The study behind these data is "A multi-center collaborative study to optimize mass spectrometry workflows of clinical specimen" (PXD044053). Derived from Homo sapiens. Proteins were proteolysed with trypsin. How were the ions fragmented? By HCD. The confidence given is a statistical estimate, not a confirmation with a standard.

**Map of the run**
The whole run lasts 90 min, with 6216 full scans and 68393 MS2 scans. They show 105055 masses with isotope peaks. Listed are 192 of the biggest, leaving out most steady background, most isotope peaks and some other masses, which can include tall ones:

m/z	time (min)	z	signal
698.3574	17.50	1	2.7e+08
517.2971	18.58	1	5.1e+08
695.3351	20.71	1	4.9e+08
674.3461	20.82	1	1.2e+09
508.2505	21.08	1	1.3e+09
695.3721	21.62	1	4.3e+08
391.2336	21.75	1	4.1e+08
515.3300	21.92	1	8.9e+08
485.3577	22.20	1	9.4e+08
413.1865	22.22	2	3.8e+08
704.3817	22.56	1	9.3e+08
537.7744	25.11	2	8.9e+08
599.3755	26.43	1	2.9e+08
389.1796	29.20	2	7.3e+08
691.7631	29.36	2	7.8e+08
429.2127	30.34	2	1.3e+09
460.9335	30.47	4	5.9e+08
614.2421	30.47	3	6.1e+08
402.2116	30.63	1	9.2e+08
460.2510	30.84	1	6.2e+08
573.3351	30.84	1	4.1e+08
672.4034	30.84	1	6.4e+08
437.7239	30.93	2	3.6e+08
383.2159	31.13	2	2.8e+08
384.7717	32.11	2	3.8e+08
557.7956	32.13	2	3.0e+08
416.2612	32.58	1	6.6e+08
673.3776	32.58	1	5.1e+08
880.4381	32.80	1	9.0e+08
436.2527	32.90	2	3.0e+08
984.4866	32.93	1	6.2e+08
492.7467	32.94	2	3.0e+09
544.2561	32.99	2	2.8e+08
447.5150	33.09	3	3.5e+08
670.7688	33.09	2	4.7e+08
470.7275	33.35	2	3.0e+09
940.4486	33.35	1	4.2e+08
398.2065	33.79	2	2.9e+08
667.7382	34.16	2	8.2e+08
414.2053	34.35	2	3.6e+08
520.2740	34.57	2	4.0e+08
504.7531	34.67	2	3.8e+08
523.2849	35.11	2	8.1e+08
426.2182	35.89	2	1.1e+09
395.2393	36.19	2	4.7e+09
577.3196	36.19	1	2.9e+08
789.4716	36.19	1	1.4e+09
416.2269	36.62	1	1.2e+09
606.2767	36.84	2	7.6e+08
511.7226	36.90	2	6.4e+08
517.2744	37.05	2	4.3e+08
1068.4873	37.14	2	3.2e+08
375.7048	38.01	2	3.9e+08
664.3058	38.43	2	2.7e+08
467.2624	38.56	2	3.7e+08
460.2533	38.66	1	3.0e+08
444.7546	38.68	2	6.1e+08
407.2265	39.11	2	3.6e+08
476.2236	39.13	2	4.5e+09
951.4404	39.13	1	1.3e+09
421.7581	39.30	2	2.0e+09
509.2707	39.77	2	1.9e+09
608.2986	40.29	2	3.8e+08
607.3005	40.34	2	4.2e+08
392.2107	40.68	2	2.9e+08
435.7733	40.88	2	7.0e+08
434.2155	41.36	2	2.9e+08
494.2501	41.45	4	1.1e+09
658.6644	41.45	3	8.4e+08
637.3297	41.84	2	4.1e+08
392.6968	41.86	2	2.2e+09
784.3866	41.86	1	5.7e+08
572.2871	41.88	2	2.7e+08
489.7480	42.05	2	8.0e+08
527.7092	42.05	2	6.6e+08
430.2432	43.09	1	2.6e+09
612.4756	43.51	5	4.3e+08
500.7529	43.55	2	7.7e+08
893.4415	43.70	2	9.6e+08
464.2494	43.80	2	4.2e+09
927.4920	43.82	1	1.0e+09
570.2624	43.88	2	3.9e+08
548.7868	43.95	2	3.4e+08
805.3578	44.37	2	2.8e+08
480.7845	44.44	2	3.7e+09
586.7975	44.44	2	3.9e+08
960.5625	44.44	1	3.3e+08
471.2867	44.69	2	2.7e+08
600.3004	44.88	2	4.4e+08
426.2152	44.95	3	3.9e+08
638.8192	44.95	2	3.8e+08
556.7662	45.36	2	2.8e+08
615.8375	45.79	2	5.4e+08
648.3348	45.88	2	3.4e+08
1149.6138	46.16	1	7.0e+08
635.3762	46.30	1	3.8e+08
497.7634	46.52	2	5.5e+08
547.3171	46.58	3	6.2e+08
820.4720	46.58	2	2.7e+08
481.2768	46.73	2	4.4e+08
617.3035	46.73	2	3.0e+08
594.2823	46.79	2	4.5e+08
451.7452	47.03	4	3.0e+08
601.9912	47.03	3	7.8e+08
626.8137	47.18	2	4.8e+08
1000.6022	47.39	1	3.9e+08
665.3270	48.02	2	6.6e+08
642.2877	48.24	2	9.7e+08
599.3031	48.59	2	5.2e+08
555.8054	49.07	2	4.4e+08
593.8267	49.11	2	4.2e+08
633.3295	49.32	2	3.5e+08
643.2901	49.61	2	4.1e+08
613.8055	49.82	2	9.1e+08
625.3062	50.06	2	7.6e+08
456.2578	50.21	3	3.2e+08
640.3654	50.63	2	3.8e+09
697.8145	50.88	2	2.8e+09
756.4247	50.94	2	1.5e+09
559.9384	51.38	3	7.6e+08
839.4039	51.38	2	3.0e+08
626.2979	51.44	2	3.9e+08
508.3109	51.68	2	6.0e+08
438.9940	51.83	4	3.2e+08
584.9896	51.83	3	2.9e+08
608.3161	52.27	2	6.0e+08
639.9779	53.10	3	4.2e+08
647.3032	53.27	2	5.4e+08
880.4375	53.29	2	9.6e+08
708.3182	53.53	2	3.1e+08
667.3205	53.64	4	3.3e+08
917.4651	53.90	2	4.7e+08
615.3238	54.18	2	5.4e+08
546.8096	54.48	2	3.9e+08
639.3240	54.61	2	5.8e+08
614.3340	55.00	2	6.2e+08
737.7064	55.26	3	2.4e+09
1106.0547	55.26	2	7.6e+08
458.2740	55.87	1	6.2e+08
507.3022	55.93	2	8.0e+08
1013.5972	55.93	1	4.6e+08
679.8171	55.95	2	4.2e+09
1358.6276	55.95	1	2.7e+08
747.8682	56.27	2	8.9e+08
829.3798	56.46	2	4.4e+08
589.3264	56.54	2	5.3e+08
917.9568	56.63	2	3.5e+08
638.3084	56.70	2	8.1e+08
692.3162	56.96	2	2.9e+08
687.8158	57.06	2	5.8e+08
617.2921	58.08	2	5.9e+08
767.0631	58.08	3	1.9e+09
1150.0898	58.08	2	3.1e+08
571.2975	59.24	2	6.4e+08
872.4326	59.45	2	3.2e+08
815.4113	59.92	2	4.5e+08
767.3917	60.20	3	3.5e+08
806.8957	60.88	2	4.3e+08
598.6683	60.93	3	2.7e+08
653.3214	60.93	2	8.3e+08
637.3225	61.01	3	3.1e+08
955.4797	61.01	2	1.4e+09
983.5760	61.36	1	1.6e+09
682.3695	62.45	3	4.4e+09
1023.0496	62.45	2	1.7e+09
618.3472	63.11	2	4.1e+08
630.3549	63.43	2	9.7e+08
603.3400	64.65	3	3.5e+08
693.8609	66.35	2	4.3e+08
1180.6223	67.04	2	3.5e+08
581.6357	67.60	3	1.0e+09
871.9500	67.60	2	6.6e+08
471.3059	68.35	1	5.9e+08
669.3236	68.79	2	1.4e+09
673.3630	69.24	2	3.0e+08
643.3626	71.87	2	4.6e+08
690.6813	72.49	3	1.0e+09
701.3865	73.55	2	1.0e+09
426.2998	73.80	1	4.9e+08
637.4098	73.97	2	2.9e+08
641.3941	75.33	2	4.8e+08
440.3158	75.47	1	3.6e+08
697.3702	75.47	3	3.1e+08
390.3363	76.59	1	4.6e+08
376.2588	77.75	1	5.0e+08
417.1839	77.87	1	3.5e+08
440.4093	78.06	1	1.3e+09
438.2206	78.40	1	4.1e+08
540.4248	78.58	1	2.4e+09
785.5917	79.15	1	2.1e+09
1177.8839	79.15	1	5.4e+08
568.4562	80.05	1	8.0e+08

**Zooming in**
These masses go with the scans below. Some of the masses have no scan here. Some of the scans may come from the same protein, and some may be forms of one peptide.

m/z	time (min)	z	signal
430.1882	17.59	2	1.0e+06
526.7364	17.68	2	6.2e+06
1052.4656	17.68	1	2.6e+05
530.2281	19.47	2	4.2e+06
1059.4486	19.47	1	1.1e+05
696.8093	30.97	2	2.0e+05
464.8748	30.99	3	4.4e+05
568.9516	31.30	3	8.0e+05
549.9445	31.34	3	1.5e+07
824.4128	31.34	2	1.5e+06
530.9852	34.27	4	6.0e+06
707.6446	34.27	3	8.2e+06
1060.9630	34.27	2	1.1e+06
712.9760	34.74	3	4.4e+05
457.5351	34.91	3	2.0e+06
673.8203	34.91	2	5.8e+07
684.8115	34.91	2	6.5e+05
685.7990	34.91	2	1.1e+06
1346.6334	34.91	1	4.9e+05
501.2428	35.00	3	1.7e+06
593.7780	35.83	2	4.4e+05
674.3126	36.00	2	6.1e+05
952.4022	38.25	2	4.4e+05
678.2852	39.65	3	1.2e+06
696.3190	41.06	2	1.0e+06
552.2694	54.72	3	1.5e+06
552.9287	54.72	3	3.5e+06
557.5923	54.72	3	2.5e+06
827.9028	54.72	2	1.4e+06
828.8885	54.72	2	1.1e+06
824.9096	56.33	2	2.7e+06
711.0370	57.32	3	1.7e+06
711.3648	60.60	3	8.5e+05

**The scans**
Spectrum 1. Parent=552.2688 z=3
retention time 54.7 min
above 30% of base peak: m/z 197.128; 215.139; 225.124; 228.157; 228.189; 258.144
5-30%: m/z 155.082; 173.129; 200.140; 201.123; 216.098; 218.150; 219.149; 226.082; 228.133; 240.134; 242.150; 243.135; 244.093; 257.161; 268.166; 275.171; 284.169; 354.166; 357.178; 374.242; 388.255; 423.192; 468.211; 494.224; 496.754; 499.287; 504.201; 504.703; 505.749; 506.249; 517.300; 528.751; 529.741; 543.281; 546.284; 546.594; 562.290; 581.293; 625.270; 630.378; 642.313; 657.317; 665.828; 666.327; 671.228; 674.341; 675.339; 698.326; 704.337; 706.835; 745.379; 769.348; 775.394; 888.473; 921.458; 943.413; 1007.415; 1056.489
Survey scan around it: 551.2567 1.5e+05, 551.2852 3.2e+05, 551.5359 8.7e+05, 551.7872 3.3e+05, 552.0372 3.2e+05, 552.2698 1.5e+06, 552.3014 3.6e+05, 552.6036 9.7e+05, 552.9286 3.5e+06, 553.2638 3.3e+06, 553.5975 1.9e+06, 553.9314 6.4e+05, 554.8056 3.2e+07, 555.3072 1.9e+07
Ions assigned:
- 275.171: y2 +QK
- 388.255: y3 +L
- 517.300: y4 +E
- 630.378: y5 +L
- 1056.489: y9
- 528.751: y9(2+)
- 642.313: y11(2+) +NL
- 706.835: y12(2+) +E
- 243.135: b2 +EL
- 257.161: y2-18
- 258.144: y2-17
- 499.287: y4-18
- 921.458: y8-64
- 496.754: y9-64(2+)
- 698.326: y12-17(2+)
- 225.124: b2-18
- 354.166: b3-18
- 468.211: b4-18
- 581.293: b5-18
- 1007.415: b9-18
- 215.139: a2
- 546.594: precursor-17(3+)
Hits:
#1 ELENLAAM[Oxidation]DLELQK with a sodium ion in place of a proton (+21.982 Da); the site is not settled, probable, 90%

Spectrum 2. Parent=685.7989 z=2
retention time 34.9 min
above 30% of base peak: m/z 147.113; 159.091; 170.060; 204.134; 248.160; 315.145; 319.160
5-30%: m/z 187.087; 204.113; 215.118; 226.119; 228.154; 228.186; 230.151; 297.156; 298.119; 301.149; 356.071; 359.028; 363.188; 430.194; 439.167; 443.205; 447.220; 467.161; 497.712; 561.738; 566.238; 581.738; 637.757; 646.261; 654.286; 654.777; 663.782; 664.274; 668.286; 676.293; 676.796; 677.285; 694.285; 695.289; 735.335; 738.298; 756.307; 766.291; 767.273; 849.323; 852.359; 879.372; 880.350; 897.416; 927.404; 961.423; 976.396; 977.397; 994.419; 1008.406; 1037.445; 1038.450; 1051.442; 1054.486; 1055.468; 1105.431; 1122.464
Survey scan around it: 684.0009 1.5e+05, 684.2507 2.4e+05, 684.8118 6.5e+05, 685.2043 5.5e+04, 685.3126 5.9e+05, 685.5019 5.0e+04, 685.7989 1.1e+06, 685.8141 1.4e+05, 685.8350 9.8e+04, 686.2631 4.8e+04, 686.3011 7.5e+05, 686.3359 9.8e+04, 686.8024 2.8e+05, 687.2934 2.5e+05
Ions assigned:
- 147.113: y1 +K
- 248.160: y2 +T
- 363.188: y3 +D
- 315.145: b2 +WQ
- 443.205: b3 +Q
- 767.273: b6 +QGD[Cation:Al]
- 880.350: b7 +L
- 1008.406: b8 +Q
- 230.151: y2-18
- 1038.450: y9-18
- 298.119: b2-17
- 1105.431: b9-18
- 852.359: a7
- 676.796: precursor-18(2+)
- 677.285: precursor-17(2+)
- 159.091: imm(W)
Hits:
#1 WQQQGDLQDTK plus an aluminium ion in place of three protons (+23.958 Da), site not determined, probable, 90%

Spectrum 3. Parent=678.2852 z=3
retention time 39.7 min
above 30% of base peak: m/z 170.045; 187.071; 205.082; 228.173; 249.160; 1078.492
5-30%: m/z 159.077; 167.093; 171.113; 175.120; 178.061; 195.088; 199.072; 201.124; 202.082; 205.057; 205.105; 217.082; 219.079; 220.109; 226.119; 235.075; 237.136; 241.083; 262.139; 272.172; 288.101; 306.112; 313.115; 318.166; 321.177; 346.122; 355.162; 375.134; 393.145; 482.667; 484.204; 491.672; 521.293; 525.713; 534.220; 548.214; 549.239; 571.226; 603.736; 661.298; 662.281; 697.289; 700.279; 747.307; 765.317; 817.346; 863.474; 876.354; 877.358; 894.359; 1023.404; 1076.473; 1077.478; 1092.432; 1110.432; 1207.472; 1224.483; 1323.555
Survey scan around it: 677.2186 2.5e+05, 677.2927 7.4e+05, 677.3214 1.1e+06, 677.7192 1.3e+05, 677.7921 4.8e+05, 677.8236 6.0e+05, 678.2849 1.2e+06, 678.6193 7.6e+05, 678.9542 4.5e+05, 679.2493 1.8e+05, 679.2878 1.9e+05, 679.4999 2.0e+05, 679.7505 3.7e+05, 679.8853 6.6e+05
Ions assigned:
- 205.082: y2 +GE
- 318.166: y3 +L
- 195.088: b2 +GH
- 549.239: b5 +PQE
- 765.317: b7 +ES
- 894.359: b8 +E
- 1023.404: b9 +E
- 1110.432: b10 +S
- 1224.483: b11 +N
- 1323.555: b12 +V
- 662.281: b12(2+)
- 187.071: y2-18
- 747.307: b7-18
- 876.354: b8-18
- 1092.432: b10-18
- 603.736: b11-18(2+)
- 697.289: b13-17(2+)
- 167.093: a2
- 159.077: int(AS)
- 171.113: int(LG)
- 199.072: int(ES-18)
- 201.124: int(SL)
- 202.082: int(SN)
- 217.082: int(ES)
- 219.079: int(M[Oxidation]A)
- 226.119: int(PQ)
- 235.075: int(SM[Oxidation])
- 288.101: int(SM[Oxidation]A-18)
- 306.112: int(SM[Oxidation]A)
- 346.122: int(EES)
- 355.162: int(PQE)
- 393.145: int(SM[Oxidation]AS)
- 484.204: int(PQEE)
- 700.279: int(PQEESE)
Hits:
#1 GHPQEESEESNVSM[Oxidation]ASLGE, confident, 99%

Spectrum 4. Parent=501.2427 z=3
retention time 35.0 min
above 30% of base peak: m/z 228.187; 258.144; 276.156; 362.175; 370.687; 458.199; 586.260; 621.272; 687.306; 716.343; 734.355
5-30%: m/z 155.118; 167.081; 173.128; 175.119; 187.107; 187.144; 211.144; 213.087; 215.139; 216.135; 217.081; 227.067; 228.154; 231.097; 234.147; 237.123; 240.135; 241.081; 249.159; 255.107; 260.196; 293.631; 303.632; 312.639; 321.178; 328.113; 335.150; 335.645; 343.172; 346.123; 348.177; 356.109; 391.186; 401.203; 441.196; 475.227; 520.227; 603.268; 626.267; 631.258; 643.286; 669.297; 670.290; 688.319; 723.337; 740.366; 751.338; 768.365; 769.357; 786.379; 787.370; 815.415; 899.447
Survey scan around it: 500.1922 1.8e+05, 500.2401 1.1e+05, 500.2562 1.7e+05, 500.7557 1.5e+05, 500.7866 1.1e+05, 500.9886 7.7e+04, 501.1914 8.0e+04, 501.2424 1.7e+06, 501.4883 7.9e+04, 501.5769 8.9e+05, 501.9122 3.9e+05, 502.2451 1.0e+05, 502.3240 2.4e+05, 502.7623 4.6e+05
Ions assigned:
- 276.156: y2 +EK
- 391.186: y3 +D
- 520.227: y4 +E
- 603.268: y5 +T[Dehydrated]
- 716.343: y6 +L
- 815.415: y7 +V
- 343.172: b3 +DRA
- 458.199: b4 +D
- 586.260: b5 +Q
- 293.631: b5(2+)
- 687.306: b6 +T
- 786.379: b7 +V
- 899.447: b8 +L
- 258.144: y2-18
- 255.107: b2-17
- 669.297: b6-18
- 670.290: b6-17
- 335.150: b6-18(2+)
- 335.645: b6-17(2+)
- 768.365: b7-18
- 769.357: b7-17
- 213.087: int(T[Dehydrated]E)
- 328.113: int(T[Dehydrated]ED)
- 441.196: int(LT[Dehydrated]ED)
Hits:
#1 DRADQTVLT[Dehydrated]EDEK, unlikely, 25%
#2 DRADQT[Dehydrated]VLTEDEK, unlikely, 5%
Too few site-determining ions to place the modification firmly.

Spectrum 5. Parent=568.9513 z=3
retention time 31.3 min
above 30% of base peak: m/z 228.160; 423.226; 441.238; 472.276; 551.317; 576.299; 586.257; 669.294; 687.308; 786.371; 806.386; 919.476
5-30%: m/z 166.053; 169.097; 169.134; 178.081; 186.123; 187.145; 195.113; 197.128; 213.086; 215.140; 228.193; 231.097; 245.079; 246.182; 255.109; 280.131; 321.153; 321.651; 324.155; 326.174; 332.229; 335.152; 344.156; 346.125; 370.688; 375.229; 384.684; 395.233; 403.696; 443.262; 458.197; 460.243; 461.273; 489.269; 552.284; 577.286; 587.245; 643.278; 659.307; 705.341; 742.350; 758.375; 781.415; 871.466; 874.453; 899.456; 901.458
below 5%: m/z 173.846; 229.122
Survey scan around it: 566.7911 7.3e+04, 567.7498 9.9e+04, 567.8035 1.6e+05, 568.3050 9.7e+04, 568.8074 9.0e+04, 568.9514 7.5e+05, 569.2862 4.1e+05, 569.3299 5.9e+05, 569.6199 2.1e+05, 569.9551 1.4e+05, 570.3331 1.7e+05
Ions assigned:
- 332.229: y2 +K[Carbamidomethyl]K
- 461.273: y3 +E
- 576.299: y4 +D
- 705.341: y5 +E
- 806.386: y6 +T
- 403.696: y6(2+)
- 919.476: y7 +L
- 460.243: y7(2+)
- 458.197: b4
- 586.257: b5 +Q
- 687.308: b6 +T
- 344.156: b6(2+)
- 786.371: b7 +V
- 899.456: b8 +L
- 443.262: y3-18
- 901.458: y7-18
- 255.109: b2-17
- 669.294: b6-18
- 335.152: b6-18(2+)
- 384.684: b7-18(2+)
- 659.307: a6
- 758.375: a7
- 871.466: a8
- 187.145: int(LT-28)
- 197.128: int(LT-18)
- 213.086: int(TE-18)
- 215.140: int(LT)
- 231.097: int(TE)
- 245.079: int(ED)
- 346.125: int(TED)
Hits:
#1 DRADQTVLTEDEK[Carbamidomethyl]K, likely, 65%
#2 DRADQTVLTEDEKK[Carbamidomethyl], unlikely, 10%
Too few site-determining ions to place the modification firmly.

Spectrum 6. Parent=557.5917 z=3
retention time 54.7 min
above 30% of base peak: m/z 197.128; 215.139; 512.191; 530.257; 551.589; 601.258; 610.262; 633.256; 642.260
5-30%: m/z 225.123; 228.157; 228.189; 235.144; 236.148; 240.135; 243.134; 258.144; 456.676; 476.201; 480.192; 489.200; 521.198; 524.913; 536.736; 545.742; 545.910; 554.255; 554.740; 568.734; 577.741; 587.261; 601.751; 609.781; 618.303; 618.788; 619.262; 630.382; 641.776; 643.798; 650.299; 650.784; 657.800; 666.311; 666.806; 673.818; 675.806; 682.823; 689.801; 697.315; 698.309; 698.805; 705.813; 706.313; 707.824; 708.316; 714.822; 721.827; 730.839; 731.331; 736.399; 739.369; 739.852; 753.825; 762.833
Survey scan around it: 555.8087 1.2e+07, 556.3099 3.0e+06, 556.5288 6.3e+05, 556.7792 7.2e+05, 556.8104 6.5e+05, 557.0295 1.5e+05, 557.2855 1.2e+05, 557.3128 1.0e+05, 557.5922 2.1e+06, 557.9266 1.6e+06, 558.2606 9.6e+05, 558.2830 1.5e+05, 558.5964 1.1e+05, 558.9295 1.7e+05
Ions assigned: no assignments
Hits: unidentified

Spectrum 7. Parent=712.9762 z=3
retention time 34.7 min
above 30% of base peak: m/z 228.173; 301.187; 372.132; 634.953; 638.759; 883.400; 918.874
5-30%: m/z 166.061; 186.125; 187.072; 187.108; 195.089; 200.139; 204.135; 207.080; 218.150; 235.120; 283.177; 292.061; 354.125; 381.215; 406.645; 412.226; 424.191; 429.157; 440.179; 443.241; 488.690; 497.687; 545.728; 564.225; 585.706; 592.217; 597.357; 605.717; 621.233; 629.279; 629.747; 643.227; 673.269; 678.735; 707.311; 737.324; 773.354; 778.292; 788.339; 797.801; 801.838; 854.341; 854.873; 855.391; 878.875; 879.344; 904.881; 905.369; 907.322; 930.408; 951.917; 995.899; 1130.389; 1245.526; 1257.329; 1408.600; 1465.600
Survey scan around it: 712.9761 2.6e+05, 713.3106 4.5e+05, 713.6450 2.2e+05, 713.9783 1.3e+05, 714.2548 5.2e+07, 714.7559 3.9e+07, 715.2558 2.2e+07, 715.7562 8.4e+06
Ions assigned:
- 204.135: y2 +GK
- 301.187: y3 +P
- 443.241: y8(2+)
- 773.354: y14(2+)
- 854.873: y15(2+) +Y
- 883.400: y16(2+) +G
- 951.917: y17(2+) +H
- 634.953: y17(3+)
- 372.132: b3 +M[Dioxidation]AH
- 429.157: b4 +G
- 592.217: b5 +Y
- 778.292: b7 +GE
- 907.322: b8 +E
- 497.687: b9(2+) +S
- 797.801: b14(2+)
- 854.341: b15(2+) +L
- 918.874: b16(2+) +E
- 995.899: b18(2+) +PG
- 186.125: y2-18
- 187.108: y2-17
- 283.177: y3-18
- 412.226: y4-18
- 354.125: b3-18
- 207.080: a2
- 564.225: a5
- 707.311: precursor-17(3+)
- 187.072: int(GE)
- 195.089: int(HG)
Hits:
#1 M[Dioxidation]AHGYGEESEEERGLEPGK, probable, 85%

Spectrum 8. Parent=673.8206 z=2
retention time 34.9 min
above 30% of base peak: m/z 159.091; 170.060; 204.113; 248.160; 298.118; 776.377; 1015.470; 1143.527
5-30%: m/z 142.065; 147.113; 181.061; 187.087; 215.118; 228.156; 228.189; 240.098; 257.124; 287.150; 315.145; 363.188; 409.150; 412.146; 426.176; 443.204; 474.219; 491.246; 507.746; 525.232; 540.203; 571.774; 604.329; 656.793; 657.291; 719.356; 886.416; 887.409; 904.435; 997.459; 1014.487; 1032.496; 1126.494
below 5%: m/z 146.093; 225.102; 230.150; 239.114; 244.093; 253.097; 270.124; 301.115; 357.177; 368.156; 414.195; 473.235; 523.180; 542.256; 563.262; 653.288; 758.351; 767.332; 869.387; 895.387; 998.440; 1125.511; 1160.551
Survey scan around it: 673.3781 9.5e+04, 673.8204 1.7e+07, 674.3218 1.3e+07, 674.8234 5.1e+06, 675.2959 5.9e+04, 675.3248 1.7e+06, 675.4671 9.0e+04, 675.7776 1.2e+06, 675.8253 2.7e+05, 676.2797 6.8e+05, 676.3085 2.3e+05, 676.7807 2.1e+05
Compared with scan 2, this peptide measures about 23.96 Da lighter. Shared peaks include scan 2's b2, b3, y1, y2 and y3.
Ions assigned:
- 147.113: y1 +K
- 248.160: y2 +T
- 363.188: y3 +D
- 491.246: y4 +Q
- 604.329: y5 +L
- 719.356: y6 +D
- 776.377: y7 +G
- 904.435: y8 +Q
- 1032.496: y9 +Q
- 1160.551: y10 +Q
- 315.145: b2 +WQ
- 443.204: b3 +Q
- 230.150: y2-18
- 473.235: y4-18
- 474.219: y4-17
- 887.409: y8-17
- 1014.487: y9-18
- 1015.470: y9-17
- 507.746: y9-18(2+)
- 1143.527: y10-17
- 571.774: y10-18(2+)
- 298.118: b2-17
- 426.176: b3-17
- 287.150: a2
- 244.093: int(QD)
- 257.124: int(QQ)
- 301.115: int(QGD)
- 357.177: int(DLQ)
- 414.195: int(QGDL)
- 159.091: imm(W)
Hits:
#1 WQQQGDLQDTK, confident, 99%

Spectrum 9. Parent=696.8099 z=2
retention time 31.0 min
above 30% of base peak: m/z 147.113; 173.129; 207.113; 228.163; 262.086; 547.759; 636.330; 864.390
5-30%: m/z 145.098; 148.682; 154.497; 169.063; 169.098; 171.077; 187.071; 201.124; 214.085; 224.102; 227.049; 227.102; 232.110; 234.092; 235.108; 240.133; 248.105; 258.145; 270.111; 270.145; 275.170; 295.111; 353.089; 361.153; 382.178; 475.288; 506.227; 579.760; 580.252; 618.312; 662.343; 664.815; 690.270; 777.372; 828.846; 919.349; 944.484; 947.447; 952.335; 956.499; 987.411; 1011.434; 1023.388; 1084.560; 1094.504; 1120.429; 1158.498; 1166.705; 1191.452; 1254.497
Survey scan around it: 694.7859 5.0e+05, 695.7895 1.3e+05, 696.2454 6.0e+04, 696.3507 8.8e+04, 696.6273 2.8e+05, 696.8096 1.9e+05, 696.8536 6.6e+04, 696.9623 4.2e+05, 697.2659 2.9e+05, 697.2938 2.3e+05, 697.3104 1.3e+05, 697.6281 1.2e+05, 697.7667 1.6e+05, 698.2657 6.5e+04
Ions assigned:
- 147.113: y1 +K
- 662.343: y5
- 777.372: y6 +D
- 864.390: y7 +S
- 1011.434: y8 +M[Oxidation]
- 506.227: y8(2+)
- 1158.498: y9 +F
- 579.760: y9(2+)
- 235.108: b2 +AY
- 382.178: b3 +F
- 258.145: y2-18
- 947.447: y8-64
- 1094.504: y9-64
- 547.759: y9-64(2+)
- 207.113: a2
Hits:
#1 AYFM[Oxidation]SDTREEK, confident, 99%

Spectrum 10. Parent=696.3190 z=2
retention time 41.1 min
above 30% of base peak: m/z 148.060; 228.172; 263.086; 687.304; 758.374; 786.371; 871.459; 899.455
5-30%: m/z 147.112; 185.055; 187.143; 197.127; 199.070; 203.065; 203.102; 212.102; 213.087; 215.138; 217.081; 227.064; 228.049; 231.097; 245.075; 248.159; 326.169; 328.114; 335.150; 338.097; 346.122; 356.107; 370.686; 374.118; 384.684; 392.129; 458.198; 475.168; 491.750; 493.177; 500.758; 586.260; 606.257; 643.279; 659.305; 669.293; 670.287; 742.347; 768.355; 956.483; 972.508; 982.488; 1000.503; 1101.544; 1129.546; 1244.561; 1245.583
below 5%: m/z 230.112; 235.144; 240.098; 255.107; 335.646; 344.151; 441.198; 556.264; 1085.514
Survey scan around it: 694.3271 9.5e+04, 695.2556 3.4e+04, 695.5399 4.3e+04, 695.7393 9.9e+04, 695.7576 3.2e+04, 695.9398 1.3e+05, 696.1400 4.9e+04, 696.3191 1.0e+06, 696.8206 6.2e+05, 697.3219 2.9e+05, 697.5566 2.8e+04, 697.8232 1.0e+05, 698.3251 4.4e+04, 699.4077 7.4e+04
Ions assigned:
- 148.060: y1 +E
- 263.086: y2 +D
- 392.129: y3 +E
- 493.177: y4 +T
- 606.257: y5 +L
- 458.198: b4
- 586.260: b5 +Q
- 687.304: b6 +T
- 786.371: b7 +V
- 899.455: b8 +L
- 1000.503: b9 +T
- 500.758: b9(2+)
- 1129.546: b10 +E
- 1244.561: b11 +D
- 245.075: y2-18
- 374.118: y3-18
- 475.168: y4-18
- 255.107: b2-17
- 669.293: b6-18
- 335.150: b6-18(2+)
- 335.646: b6-17(2+)
- 768.355: b7-18
- 384.684: b7-18(2+)
- 982.488: b9-18
- 491.750: b9-18(2+)
- 659.305: a6
- 758.374: a7
- 871.459: a8
- 972.508: a9
- 1101.544: a10
- 187.143: int(LT-28)
- 197.127: int(LT-18)
- 203.102: int(TE-28)
- 212.102: int(QT-18)
- 213.087: int(TE-18)
- 215.138: int(LT)
- 230.112: int(QT)
- 231.097: int(TE)
- 328.114: int(TED-18)
- 346.122: int(TED)
Hits:
#1 DRADQTVLTEDE, confident, 99%

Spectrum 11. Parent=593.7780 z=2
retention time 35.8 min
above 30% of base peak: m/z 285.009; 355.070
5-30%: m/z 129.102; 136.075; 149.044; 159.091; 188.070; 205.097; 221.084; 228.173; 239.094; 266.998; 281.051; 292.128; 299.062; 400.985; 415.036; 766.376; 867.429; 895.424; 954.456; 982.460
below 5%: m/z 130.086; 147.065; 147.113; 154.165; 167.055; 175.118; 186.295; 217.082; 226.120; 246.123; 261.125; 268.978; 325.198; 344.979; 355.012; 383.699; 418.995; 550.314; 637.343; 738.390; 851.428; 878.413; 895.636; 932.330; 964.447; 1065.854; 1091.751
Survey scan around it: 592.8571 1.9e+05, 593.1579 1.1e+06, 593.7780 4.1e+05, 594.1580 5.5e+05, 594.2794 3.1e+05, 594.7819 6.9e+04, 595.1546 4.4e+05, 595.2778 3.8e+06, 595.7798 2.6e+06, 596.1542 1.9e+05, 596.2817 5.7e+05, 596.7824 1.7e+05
Ions assigned:
- 205.097: y1 +W
- 292.128: y2 +S
- 325.198: b3 +APR
- 550.314: b5 +PQ
- 637.343: b6 +S
- 766.376: b7 +E
- 383.699: b7(2+)
- 895.424: b8 +E
- 982.460: b9 +S
- 878.413: b8-17
- 964.447: b9-18
- 738.390: a7
- 867.429: a8
- 159.091: imm(W)
Hits:
#1 APRPQSEESW, confident, 99%

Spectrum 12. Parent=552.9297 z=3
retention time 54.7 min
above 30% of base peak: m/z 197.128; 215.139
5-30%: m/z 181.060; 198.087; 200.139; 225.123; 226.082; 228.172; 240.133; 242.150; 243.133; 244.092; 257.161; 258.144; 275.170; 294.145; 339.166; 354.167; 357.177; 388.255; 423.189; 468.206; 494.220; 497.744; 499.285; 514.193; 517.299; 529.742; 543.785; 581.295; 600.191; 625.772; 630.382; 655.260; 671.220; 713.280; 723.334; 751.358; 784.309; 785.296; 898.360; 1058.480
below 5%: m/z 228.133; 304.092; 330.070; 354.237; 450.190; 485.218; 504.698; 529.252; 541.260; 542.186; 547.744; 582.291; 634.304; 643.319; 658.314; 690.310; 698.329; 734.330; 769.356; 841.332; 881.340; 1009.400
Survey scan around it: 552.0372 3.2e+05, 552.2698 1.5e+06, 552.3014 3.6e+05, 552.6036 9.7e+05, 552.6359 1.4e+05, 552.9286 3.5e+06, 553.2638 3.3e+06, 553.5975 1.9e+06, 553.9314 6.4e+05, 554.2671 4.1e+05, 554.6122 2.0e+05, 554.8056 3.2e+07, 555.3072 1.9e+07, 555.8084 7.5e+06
Against scan 1, the neutral mass is about 1.98 Da heavier. Shared peaks include scan 1's b2, y2, y3, y4 and y5. Shifted by that mass, divided by the ion's charge: scan 1's y9 to 1058.480, y9(2+) to 529.742.
Ions assigned:
- 275.170: y2 +QK
- 388.255: y3 +L
- 517.299: y4 +E
- 630.382: y5 +L
- 769.356: y6 +D[Cation:Al]
- 494.220: y8(2+) +AM[Oxidation]
- 1058.480: y9 +A
- 529.742: y9(2+)
- 243.133: b2 +EL
- 257.161: y2-18
- 258.144: y2-17
- 499.285: y4-18
- 751.358: y6-18
- 450.190: y7-17(2+)
- 485.218: y8-18(2+)
- 497.744: y9-64(2+)
- 634.304: y11-18(2+)
- 225.123: b2-18
- 354.167: b3-18
- 468.206: b4-18
- 581.295: b5-18
- 1009.400: b9-18
- 215.139: a2
- 200.139: int(NL-28)
- 226.082: int(EN-18)
- 228.133: int(NL)
- 242.150: int(LQ)
- 244.092: int(EN)
- 339.166: int(LEN-18)
- 357.177: int(LEN)
Hits:
#1 ELENLAAM[Oxidation]DLELQK and an aluminium ion in place of three protons (+23.958 Da), position not fixed by the fragments, probable, 90%

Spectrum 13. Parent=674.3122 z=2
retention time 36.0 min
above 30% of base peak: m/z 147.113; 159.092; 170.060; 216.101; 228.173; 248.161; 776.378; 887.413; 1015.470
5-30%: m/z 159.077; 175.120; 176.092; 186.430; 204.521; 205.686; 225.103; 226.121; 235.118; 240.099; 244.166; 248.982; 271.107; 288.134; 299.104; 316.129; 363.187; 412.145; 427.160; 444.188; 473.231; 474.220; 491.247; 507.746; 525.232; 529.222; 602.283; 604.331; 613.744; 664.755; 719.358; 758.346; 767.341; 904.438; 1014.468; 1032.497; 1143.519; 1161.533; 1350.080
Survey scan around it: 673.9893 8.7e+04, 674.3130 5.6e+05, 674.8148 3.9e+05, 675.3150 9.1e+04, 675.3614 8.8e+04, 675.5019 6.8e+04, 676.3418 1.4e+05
Against scan 8, this peptide measures about 0.98 Da heavier. Recurring here: that scan's y2, y3, y4, y5, y6, y7, y8 and y9. Moved by the same mass: that scan's b2 to 316.129, b3 to 444.188, y10 to 1161.533.
Ions assigned:
- 147.113: y1 +K
- 248.161: y2 +T
- 363.187: y3 +D
- 491.247: y4 +Q
- 604.331: y5 +L
- 719.358: y6 +D
- 776.378: y7 +G
- 904.438: y8 +Q
- 1032.497: y9 +Q
- 1161.533: y10 +Q[Deamidated]
- 316.129: b2 +WQ[Deamidated]
- 444.188: b3 +Q
- 473.231: y4-18
- 474.220: y4-17
- 887.413: y8-17
- 1015.470: y9-17
- 507.746: y9-18(2+)
- 1143.519: y10-18
- 299.104: b2-17
- 427.160: b3-17
- 288.134: a2
- 159.092: imm(W)
Hits:
#1 WQ[Deamidated]QQGDLQDTK, confident, 99%

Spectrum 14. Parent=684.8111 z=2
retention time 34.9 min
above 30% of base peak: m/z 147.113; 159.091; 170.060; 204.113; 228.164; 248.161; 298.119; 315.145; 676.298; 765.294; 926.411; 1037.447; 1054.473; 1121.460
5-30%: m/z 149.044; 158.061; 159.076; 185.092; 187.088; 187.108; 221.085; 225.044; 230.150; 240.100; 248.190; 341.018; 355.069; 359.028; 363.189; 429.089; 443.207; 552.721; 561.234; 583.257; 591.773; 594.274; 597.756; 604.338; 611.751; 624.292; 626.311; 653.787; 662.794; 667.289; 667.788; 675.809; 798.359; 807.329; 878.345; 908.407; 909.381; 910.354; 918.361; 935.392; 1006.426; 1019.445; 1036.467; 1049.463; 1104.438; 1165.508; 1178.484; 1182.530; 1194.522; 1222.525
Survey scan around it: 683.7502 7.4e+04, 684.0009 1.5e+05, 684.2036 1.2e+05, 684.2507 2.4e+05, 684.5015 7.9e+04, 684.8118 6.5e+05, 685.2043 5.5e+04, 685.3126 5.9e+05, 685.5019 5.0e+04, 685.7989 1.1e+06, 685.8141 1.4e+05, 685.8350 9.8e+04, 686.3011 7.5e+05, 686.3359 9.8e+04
Relative to scan 8, this peptide measures about 21.98 Da heavier. The peaks in common include scan 8's b2, b3, y1, y2, y3 and y5. Shifted by that mass: scan 8's y7 to 798.359, y8 to 926.411, y9 to 1054.473, y10 to 1182.530.
Ions assigned:
- 147.113: y1 +K
- 248.161: y2 +T
- 363.189: y3 +D
- 604.338: y5 +LQ
- 798.359: y7 +GD[Cation:Na]
- 926.411: y8 +Q
- 1054.473: y9 +Q
- 1182.530: y10 +Q
- 591.773: y10(2+)
- 315.145: b2 +WQ
- 443.207: b3 +Q
- 765.294: b6 +QGD[Cation:Na]
- 1006.426: b8 +LQ
- 1121.460: b9 +D
- 1222.525: b10 +T
- 230.150: y2-18
- 908.407: y8-18
- 909.381: y8-17
- 1036.467: y9-18
- 1037.447: y9-17
- 1165.508: y10-17
- 583.257: y10-17(2+)
- 298.119: b2-17
- 1104.438: b9-17
- 1194.522: a10
- 675.809: precursor-18(2+)
- 676.298: precursor-17(2+)
- 159.091: imm(W)
Hits:
#1 WQQQGDLQDTK + a sodium ion in place of a proton (+21.982 Da) (site open), probable, 90%

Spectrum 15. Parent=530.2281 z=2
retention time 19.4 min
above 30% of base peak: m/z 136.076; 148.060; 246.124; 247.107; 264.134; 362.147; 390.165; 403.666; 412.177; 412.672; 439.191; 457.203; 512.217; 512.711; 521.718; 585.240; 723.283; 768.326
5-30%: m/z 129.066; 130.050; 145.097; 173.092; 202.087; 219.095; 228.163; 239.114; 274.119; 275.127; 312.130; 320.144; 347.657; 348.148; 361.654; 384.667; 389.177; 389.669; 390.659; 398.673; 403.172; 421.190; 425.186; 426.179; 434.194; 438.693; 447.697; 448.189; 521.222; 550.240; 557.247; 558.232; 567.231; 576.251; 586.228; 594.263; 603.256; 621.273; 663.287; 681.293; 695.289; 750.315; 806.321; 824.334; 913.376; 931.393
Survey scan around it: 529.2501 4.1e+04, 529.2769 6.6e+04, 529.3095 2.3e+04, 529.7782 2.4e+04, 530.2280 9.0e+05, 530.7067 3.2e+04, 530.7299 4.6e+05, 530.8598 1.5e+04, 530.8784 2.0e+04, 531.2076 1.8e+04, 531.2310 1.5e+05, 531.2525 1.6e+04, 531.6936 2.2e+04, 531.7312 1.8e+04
Ions assigned:
- 148.060: y1 +E
- 219.095: y2 +A
- 320.144: y3 +T
- 457.203: y4 +H
- 594.263: y5 +H
- 681.293: y6 +S
- 768.326: y7 +S
- 384.667: y7(2+)
- 931.393: y8 +Y
- 603.256: b5
- 130.050: y1-18
- 439.191: y4-18
- 576.251: y5-18
- 663.287: y6-18
- 750.315: y7-18
- 913.376: y8-18
- 274.119: b2-18
- 585.240: b5-18
- 586.228: b5-17
- 723.283: b6-17
- 361.654: b6-18(2+)
- 362.147: b6-17(2+)
- 824.334: b7-17
- 412.177: b7-18(2+)
- 412.672: b7-17(2+)
- 447.697: b8-18(2+)
- 264.134: a2
- 521.222: precursor-18(2+)
- 521.718: precursor-17(2+)
- 145.097: int(TA-28)
- 173.092: int(TA)
- 239.114: int(HT)
- 275.127: int(HH)
- 312.130: int(SSH)
- 136.076: imm(Y)
Hits:
#1 QYSSHHTAE, confident, 99%

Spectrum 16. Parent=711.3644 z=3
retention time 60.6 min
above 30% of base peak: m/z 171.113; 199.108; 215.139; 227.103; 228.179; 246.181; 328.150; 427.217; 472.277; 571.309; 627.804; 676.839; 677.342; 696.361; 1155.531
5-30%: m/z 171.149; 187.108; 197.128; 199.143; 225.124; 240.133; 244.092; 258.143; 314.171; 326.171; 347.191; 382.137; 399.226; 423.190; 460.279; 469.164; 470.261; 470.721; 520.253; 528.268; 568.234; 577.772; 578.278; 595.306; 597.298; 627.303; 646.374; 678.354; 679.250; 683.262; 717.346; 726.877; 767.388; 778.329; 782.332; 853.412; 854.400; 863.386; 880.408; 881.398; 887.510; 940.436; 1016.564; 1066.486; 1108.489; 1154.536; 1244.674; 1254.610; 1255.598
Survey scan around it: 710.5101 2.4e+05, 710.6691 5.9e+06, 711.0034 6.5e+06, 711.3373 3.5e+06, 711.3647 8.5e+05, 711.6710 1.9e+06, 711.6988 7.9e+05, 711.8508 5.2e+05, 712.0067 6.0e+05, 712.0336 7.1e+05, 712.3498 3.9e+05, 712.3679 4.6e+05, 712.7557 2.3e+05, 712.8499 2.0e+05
Ions assigned:
- 347.191: y3 +AEK
- 460.279: y4 +I
- 646.374: y5 +K[Carboxymethyl]
- 887.510: y7 +LQ
- 1016.564: y8 +E
- 1244.674: y10 +DL
- 696.361: y11(2+) +M[Oxidation]
- 767.388: y13(2+) +AA
- 258.143: y2-18
- 225.124: b2-18
- 215.139: a2
Hits:
#1 ELENLAAM[Oxidation]DLELQK[Carboxymethyl]IAEK, possible, 40%

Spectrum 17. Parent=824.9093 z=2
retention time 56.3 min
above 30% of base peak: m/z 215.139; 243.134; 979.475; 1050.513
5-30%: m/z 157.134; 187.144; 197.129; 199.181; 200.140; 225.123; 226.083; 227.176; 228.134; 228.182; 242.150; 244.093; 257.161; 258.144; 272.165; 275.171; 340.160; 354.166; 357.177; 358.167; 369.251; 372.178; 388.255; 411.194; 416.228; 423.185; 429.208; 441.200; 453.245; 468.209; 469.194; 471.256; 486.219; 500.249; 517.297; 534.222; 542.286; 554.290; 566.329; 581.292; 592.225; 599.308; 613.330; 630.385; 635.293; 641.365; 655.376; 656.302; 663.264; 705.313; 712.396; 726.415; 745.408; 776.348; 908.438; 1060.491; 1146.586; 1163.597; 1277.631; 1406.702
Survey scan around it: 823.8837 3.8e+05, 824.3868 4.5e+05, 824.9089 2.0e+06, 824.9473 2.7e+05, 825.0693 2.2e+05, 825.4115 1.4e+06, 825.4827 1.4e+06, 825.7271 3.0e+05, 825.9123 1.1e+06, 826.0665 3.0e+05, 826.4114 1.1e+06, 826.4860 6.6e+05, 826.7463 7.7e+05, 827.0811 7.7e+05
Compared with scan 1, the neutral mass is about 5.98 Da lighter. Recurring here: that scan's b2, y2, y3, y4 and y5. Moved by the same mass: that scan's y9 to 1050.513.
Ions assigned:
- 275.171: y2 +QK
- 388.255: y3 +L
- 517.297: y4 +E
- 630.385: y5 +L
- 745.408: y6 +D
- 908.438: y7 +M[Dioxidation]
- 979.475: y8 +A
- 1050.513: y9 +A
- 1163.597: y10 +L
- 1277.631: y11 +N
- 243.134: b2 +EL
- 372.178: b3 +E
- 486.219: b4 +N
- 599.308: b5 +L
- 257.161: y2-18
- 258.144: y2-17
- 225.123: b2-18
- 354.166: b3-18
- 468.209: b4-18
- 469.194: b4-17
- 581.292: b5-18
- 215.139: a2
- 200.140: int(NL-28)
- 226.083: int(EN-18)
- 228.134: int(NL)
- 242.150: int(LQ)
- 244.093: int(EN)
- 357.177: int(LEN)
Hits:
#1 ELENLAAM[Dioxidation]DLELQK, probable, 90%

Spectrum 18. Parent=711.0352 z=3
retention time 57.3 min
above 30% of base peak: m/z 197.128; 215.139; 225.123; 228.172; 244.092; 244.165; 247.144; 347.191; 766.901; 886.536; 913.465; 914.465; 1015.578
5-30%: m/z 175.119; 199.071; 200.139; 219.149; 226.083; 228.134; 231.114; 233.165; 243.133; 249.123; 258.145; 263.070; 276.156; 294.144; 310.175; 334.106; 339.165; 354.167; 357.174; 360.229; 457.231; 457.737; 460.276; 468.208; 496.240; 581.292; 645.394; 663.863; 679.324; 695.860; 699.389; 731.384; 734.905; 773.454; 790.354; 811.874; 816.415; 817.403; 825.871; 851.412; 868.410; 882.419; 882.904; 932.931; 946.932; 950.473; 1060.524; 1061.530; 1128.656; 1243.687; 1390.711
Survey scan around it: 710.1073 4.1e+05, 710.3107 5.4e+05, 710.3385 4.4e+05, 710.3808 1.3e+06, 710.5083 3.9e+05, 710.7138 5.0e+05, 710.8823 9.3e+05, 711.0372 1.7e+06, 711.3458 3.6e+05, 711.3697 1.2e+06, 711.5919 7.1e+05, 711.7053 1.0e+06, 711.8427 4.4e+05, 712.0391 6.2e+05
Relative to scan 12, this peptide measures about 474.32 Da heavier. Shared peaks include scan 12's b2. Moved by the same mass, divided by the ion's charge: scan 12's y6 to 1243.687 (y10 here), y8(2+) to 731.384 (y12(2+) here), y9(2+) to 766.901 (y13(2+) here).
Ions assigned:
- 276.156: y2 +EK
- 347.191: y3 +A
- 460.276: y4 +I
- 645.394: y5 +K[Carbamidomethyl]
- 773.454: y6 +Q
- 886.536: y7 +L
- 1015.578: y8 +E
- 1128.656: y9 +L
- 1243.687: y10 +D
- 1390.711: y11 +M[Oxidation]
- 695.860: y11(2+)
- 731.384: y12(2+) +A
- 766.901: y13(2+) +A
- 243.133: b2 +EL
- 258.145: y2-18
- 663.863: y11-64(2+)
- 699.389: y12-64(2+)
- 734.905: y13-64(2+)
- 225.123: b2-18
- 354.167: b3-18
- 468.208: b4-18
- 581.292: b5-18
- 215.139: a2
- 334.106: int(AM[Oxidation]D)
- 339.165: int(LEN-18)
- 357.174: int(LEN)
Hits:
#1 ELENLAAM[Oxidation]DLELQK[Carbamidomethyl]IAEK, probable, 90%

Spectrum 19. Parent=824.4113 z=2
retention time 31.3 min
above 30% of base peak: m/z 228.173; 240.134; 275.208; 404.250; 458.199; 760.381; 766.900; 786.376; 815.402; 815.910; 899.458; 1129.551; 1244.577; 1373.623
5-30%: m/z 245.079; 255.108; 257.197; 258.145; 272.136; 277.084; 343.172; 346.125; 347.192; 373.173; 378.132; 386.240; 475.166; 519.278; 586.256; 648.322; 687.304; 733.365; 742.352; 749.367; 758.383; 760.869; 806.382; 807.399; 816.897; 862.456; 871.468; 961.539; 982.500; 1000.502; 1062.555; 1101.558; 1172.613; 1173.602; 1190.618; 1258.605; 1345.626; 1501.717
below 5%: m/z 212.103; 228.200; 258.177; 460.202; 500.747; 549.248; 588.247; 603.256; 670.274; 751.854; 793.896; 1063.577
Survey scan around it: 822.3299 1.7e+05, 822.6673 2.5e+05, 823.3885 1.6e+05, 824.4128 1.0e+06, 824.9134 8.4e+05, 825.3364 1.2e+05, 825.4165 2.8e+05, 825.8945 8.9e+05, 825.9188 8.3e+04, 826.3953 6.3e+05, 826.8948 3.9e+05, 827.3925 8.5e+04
Relative to scan 10, this peptide measures about 256.18 Da heavier. The peaks in common include scan 10's b4, b5, b6, b7, b8, b9, b10 and b11. Shifted by that mass: that scan's y1 to 404.250 (y3 here), y2 to 519.278 (y4 here), y3 to 648.322 (y5 here), y4 to 749.367 (y6 here), y5 to 862.456 (y7 here).
Ions assigned:
- 275.208: y2 +KK
- 404.250: y3 +E
- 519.278: y4 +D
- 648.322: y5 +E
- 749.367: y6 +T
- 862.456: y7 +L
- 1062.555: y9 +TV
- 1190.618: y10 +Q
- 766.900: y13(2+) +RAD
- 272.136: b2 +DR
- 343.172: b3 +A
- 458.199: b4 +D
- 586.256: b5 +Q
- 687.304: b6 +T
- 786.376: b7 +V
- 899.458: b8 +L
- 1000.502: b9 +T
- 1129.551: b10 +E
- 1244.577: b11 +D
- 1373.623: b12 +E
- 1501.717: b13 +K
- 257.197: y2-18
- 258.177: y2-17
- 386.240: y3-18
- 1172.613: y10-18
- 1173.602: y10-17
- 758.383: y13-17(2+)
- 255.108: b2-17
- 670.274: b6-17
- 982.500: b9-18
- 742.352: b13-18(2+)
- 871.468: a8
- 1101.558: a10
- 1345.626: a12
- 815.402: precursor-18(2+)
- 815.910: precursor-17(2+)
- 240.134: int(EK-18)
- 245.079: int(ED)
- 258.145: int(EK)
- 346.125: int(TED)
- 373.173: int(DEK)
- 475.166: int(TEDE)
Hits:
#1 DRADQTVLTEDEKK, confident, 99%

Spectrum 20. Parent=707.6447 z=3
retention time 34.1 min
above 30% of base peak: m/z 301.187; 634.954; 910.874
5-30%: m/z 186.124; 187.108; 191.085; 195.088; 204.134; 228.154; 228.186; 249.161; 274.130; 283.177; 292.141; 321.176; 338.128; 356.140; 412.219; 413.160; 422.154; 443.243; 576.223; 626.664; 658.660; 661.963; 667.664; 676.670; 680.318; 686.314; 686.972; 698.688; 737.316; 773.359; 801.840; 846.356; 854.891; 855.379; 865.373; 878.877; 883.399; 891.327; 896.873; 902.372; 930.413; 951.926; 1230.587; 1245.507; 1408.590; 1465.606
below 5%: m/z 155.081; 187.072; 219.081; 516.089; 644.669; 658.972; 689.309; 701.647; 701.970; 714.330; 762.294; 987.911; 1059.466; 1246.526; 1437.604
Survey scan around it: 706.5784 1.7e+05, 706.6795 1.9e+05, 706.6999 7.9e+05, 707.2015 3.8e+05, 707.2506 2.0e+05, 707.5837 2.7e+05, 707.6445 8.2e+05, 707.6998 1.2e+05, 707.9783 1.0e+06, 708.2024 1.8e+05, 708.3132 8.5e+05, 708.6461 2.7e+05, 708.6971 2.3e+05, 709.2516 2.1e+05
Compared with scan 7, the neutral mass is about 15.99 Da lighter. The peaks in common include scan 7's y2, y3, y8(2+), y14(2+), y15(2+), y16(2+), y17(2+) and y17(3+). Moved by the same mass: scan 7's b3 to 356.140, b4 to 413.160, b5 to 576.223, b7 to 762.294, b8 to 891.327.
Ions assigned:
- 204.134: y2 +GK
- 301.187: y3 +P
- 443.243: y8(2+)
- 1230.587: y11 +SEE
- 680.318: y12(2+) +E
- 773.359: y14(2+) +GE
- 854.891: y15(2+) +Y
- 883.399: y16(2+) +G
- 951.926: y17(2+) +H
- 634.954: y17(3+)
- 219.081: b2 +M[Oxidation]A
- 356.140: b3 +H
- 413.160: b4 +G
- 576.223: b5 +Y
- 762.294: b7 +GE
- 891.327: b8 +E
- 846.356: b15(2+)
- 910.874: b16(2+) +E
- 987.911: b18(2+) +PG
- 186.124: y2-18
- 187.108: y2-17
- 283.177: y3-18
- 412.219: y4-18
- 155.081: b2-64
- 292.141: b3-64
- 338.128: b3-18
- 902.372: b16-17(2+)
- 191.085: a2
- 686.314: precursor-64(3+)
- 701.647: precursor-18(3+)
- 701.970: precursor-17(3+)
- 187.072: int(GE)
- 195.088: int(HG)
Hits:
#1 M[Oxidation]AHGYGEESEEERGLEPGK, confident, 99%

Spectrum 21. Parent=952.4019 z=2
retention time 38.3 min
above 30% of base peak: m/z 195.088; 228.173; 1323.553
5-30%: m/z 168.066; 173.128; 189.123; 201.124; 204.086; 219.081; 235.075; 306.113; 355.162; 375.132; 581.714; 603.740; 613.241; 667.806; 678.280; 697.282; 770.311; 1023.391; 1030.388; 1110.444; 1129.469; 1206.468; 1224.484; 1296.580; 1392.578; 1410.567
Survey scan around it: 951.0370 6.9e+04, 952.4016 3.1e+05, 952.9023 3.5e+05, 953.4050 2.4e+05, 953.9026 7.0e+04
Against scan 3, this peptide measures about 129.04 Da lighter. The peaks in common include scan 3's b2, b9, b10, b11 and b12. Moved by the same mass: scan 3's y3 to 189.123 (y2 here).
Ions assigned:
- 189.123: y2 +LG
- 195.088: b2 +GH
- 678.280: b6
- 1023.391: b9 +SEE
- 1110.444: b10 +S
- 1224.484: b11 +N
- 1323.553: b12 +V
- 1410.567: b13 +S
- 1206.468: b11-18
- 603.740: b11-18(2+)
- 1392.578: b13-18
- 697.282: b13-17(2+)
- 770.311: b14-18(2+)
- 173.128: int(SL-28)
- 201.124: int(SL)
- 219.081: int(M[Oxidation]A)
- 235.075: int(SM[Oxidation])
- 306.113: int(SM[Oxidation]A)
- 355.162: int(PQE)
Hits:
#1 GHPQEESEESNVSM[Oxidation]ASLG, probable, 90%

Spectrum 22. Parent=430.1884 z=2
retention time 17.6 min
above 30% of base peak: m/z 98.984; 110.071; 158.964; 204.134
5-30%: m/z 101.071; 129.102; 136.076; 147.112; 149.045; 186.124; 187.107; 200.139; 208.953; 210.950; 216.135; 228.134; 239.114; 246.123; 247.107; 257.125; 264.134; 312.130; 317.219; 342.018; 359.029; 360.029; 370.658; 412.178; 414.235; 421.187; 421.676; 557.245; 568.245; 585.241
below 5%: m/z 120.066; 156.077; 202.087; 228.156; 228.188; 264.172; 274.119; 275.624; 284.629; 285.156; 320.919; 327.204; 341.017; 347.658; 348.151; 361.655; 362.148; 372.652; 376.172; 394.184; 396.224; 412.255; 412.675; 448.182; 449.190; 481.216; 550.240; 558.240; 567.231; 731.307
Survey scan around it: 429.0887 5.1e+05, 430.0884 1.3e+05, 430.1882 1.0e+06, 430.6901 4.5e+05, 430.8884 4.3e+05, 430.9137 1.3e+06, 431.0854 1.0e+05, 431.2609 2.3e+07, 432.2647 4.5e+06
Against scan 15, this peptide measures about 200.08 Da lighter. Shifted by that mass: that scan's y3 to 120.066 (y1 here), y4 to 257.125 (y2 here), y5 to 394.184 (y3 here), y6 to 481.216 (y4 here), y7 to 568.245 (y5 here).
Ions assigned:
- 120.066: y1 +T
- 257.125: y2 +H
- 394.184: y3 +H
- 481.216: y4 +S
- 568.245: y5 +S
- 284.629: y5(2+)
- 731.307: y6 +Y
- 370.658: b6(2+)
- 239.114: y2-18
- 376.172: y3-18
- 550.240: y5-18
- 275.624: y5-18(2+)
- 274.119: b2-18
- 448.182: b4-18
- 585.241: b5-18
- 361.655: b6-18(2+)
- 362.148: b6-17(2+)
- 101.071: a1
- 264.134: a2
- 421.187: precursor-18(2+)
- 421.676: precursor-17(2+)
- 312.130: int(SSH)
- 449.190: int(SSHH)
- 110.071: imm(H)
- 136.076: imm(Y)
Hits:
#1 QYSSHHT, confident, 99%

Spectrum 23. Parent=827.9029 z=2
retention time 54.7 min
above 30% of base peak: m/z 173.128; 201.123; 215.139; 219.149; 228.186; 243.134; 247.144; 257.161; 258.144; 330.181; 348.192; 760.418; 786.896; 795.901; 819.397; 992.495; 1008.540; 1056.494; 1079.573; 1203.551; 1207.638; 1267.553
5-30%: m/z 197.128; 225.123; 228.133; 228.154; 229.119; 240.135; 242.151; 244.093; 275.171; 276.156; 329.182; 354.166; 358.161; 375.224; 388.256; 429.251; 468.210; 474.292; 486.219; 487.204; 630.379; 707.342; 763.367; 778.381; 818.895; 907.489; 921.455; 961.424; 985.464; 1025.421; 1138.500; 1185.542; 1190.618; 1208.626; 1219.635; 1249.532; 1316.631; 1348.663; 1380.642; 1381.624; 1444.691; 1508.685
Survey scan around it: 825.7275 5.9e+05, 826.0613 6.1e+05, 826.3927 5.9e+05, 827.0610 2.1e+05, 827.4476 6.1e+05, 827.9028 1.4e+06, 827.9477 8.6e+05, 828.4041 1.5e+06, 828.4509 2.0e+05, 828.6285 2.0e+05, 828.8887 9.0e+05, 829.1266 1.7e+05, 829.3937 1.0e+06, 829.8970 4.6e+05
Same neutral mass as scan 1, at another charge and at about the same time. The peaks in common include that scan's b2, y2, y3, y5 and y9.
Ions assigned:
- 275.171: y2 +QK
- 388.256: y3 +L
- 630.379: y5 +LE
- 985.464: y8 +AM[Oxidation]D[Cation:Na]
- 1056.494: y9 +A
- 763.367: y13(2+)
- 243.134: b2 +EL
- 486.219: b4 +EN
- 1025.421: b9
- 1138.500: b10 +L
- 1267.553: b11 +E
- 1380.642: b12 +L
- 1508.685: b13 +Q
- 257.161: y2-18
- 258.144: y2-17
- 992.495: y9-64
- 1219.635: y11-64
- 1348.663: y12-64
- 225.123: b2-18
- 354.166: b3-18
- 468.210: b4-18
- 961.424: b9-64
- 1203.551: b11-64
- 1249.532: b11-18
- 1316.631: b12-64
- 1444.691: b13-64
- 215.139: a2
- 795.901: precursor-64(2+)
- 818.895: precursor-18(2+)
- 819.397: precursor-17(2+)
Hits:
#1 ELENLAAM[Oxidation]DLELQK with a sodium ion in place of a proton (+21.982 Da) (unlocalised), probable, 90%

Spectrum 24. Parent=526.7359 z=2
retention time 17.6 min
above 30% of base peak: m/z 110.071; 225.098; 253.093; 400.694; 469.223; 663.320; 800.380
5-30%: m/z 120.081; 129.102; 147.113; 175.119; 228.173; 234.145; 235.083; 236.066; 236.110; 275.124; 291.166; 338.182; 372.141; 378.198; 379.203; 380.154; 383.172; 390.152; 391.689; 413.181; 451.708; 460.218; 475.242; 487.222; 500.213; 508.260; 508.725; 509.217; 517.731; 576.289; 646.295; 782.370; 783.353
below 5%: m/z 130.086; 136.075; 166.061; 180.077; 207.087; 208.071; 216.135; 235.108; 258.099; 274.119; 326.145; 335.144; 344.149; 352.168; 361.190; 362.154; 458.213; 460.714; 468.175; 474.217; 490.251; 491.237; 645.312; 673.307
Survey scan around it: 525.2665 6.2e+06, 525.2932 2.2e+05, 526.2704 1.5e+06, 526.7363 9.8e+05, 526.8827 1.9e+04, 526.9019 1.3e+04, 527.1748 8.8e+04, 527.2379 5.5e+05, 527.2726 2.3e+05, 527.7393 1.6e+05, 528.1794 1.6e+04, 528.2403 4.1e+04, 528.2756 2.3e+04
Ions assigned:
- 175.119: y1 +R
- 338.182: y2 +Y
- 475.242: y3 +H
- 576.289: y4 +T
- 663.320: y5 +S
- 800.380: y6 +H
- 400.694: y6(2+)
- 469.223: y7(2+) +H
- 253.093: b2 +DH
- 390.152: b3 +H
- 458.213: y3-17
- 645.312: y5-18
- 646.295: y5-17
- 782.370: y6-18
- 783.353: y6-17
- 391.689: y6-18(2+)
- 460.218: y7-18(2+)
- 460.714: y7-17(2+)
- 235.083: b2-18
- 372.141: b3-18
- 225.098: a2
- 362.154: a3
- 517.731: precursor-18(2+)
- 275.124: int(HH)
- 326.145: int(HST)
- 110.071: imm(H)
- 136.075: imm(Y)
Hits:
#1 DHHSTHYR, confident, 99%

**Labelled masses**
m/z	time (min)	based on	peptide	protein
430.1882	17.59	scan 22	QYSSHHT	CHGB
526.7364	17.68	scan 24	DHHSTHYR	CHGB
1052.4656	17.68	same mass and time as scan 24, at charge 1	DHHSTHYR	CHGB
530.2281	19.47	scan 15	QYSSHHTAE	CHGB
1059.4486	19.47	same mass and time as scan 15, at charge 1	QYSSHHTAE	CHGB
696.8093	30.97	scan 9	AYFM[Oxidation]SDTREEK	CHGB
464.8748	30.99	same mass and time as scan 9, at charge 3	AYFM[Oxidation]SDTREEK	CHGB
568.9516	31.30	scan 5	DRADQTVLTEDEK[Carbamidomethyl]K (uncertain)	CHGB, if the peptide is right
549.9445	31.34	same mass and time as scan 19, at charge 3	DRADQTVLTEDEKK	CHGB
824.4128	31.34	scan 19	DRADQTVLTEDEKK	CHGB
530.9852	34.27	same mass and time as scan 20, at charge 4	M[Oxidation]AHGYGEESEEERGLEPGK	CHGB
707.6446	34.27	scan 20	M[Oxidation]AHGYGEESEEERGLEPGK	CHGB
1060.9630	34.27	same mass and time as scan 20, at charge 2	M[Oxidation]AHGYGEESEEERGLEPGK	CHGB
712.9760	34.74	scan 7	M[Dioxidation]AHGYGEESEEERGLEPGK	CHGB
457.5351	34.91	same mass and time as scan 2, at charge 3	WQQQGDLQDTK, carrying an aluminium ion in place of three protons (+23.958 Da) at an undetermined site	CHGB
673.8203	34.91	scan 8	WQQQGDLQDTK	CHGB
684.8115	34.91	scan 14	WQQQGDLQDTK and a sodium ion in place of a proton (+21.982 Da), position not fixed by the fragments	CHGB
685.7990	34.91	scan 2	WQQQGDLQDTK + an aluminium ion in place of three protons (+23.958 Da) (site open)	CHGB
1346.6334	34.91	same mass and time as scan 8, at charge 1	WQQQGDLQDTK	CHGB
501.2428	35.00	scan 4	DRADQTVLT[Dehydrated]EDEK (only a guess)	CHGB, if the peptide is right
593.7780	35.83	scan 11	APRPQSEESW	CHGB
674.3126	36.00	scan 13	WQ[Deamidated]QQGDLQDTK	CHGB
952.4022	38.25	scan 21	GHPQEESEESNVSM[Oxidation]ASLG	CHGB
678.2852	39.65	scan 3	GHPQEESEESNVSM[Oxidation]ASLGE	CHGB
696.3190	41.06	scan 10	DRADQTVLTEDE	CHGB
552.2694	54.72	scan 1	ELENLAAM[Oxidation]DLELQK with a sodium ion in place of a proton (+21.982 Da); the site is not settled	CHGB
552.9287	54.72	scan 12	ELENLAAM[Oxidation]DLELQK and an aluminium ion in place of three protons (+23.958 Da), position not fixed by the fragments	CHGB
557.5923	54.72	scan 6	unlabelled	-
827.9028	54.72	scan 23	ELENLAAM[Oxidation]DLELQK + a sodium ion in place of a proton (+21.982 Da) (site open)	CHGB
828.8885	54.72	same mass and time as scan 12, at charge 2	ELENLAAM[Oxidation]DLELQK + an aluminium ion in place of three protons (+23.958 Da) (site open)	CHGB
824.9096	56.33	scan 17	ELENLAAM[Dioxidation]DLELQK	CHGB
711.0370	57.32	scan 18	ELENLAAM[Oxidation]DLELQK[Carbamidomethyl]IAEK	CHGB
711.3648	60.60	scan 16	ELENLAAM[Oxidation]DLELQK[Carboxymethyl]IAEK (only a guess)	CHGB, if the peptide is right

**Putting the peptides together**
- Scans 1, 2, 3, 7, 8, 9, 10, 11, 12, 13, 14, 15, 17, 18, 19, 20, 21, 22, 23 and 24: 13 peptides of Secretogranin-1 (CHGB, P05060). These scans cover residues 305-323, 326-333, 372-381, 397-415, 428-438, 483-493, 505-513 and 641-672 of its 677 residues. Scans 4, 5 and 16 may belong here too.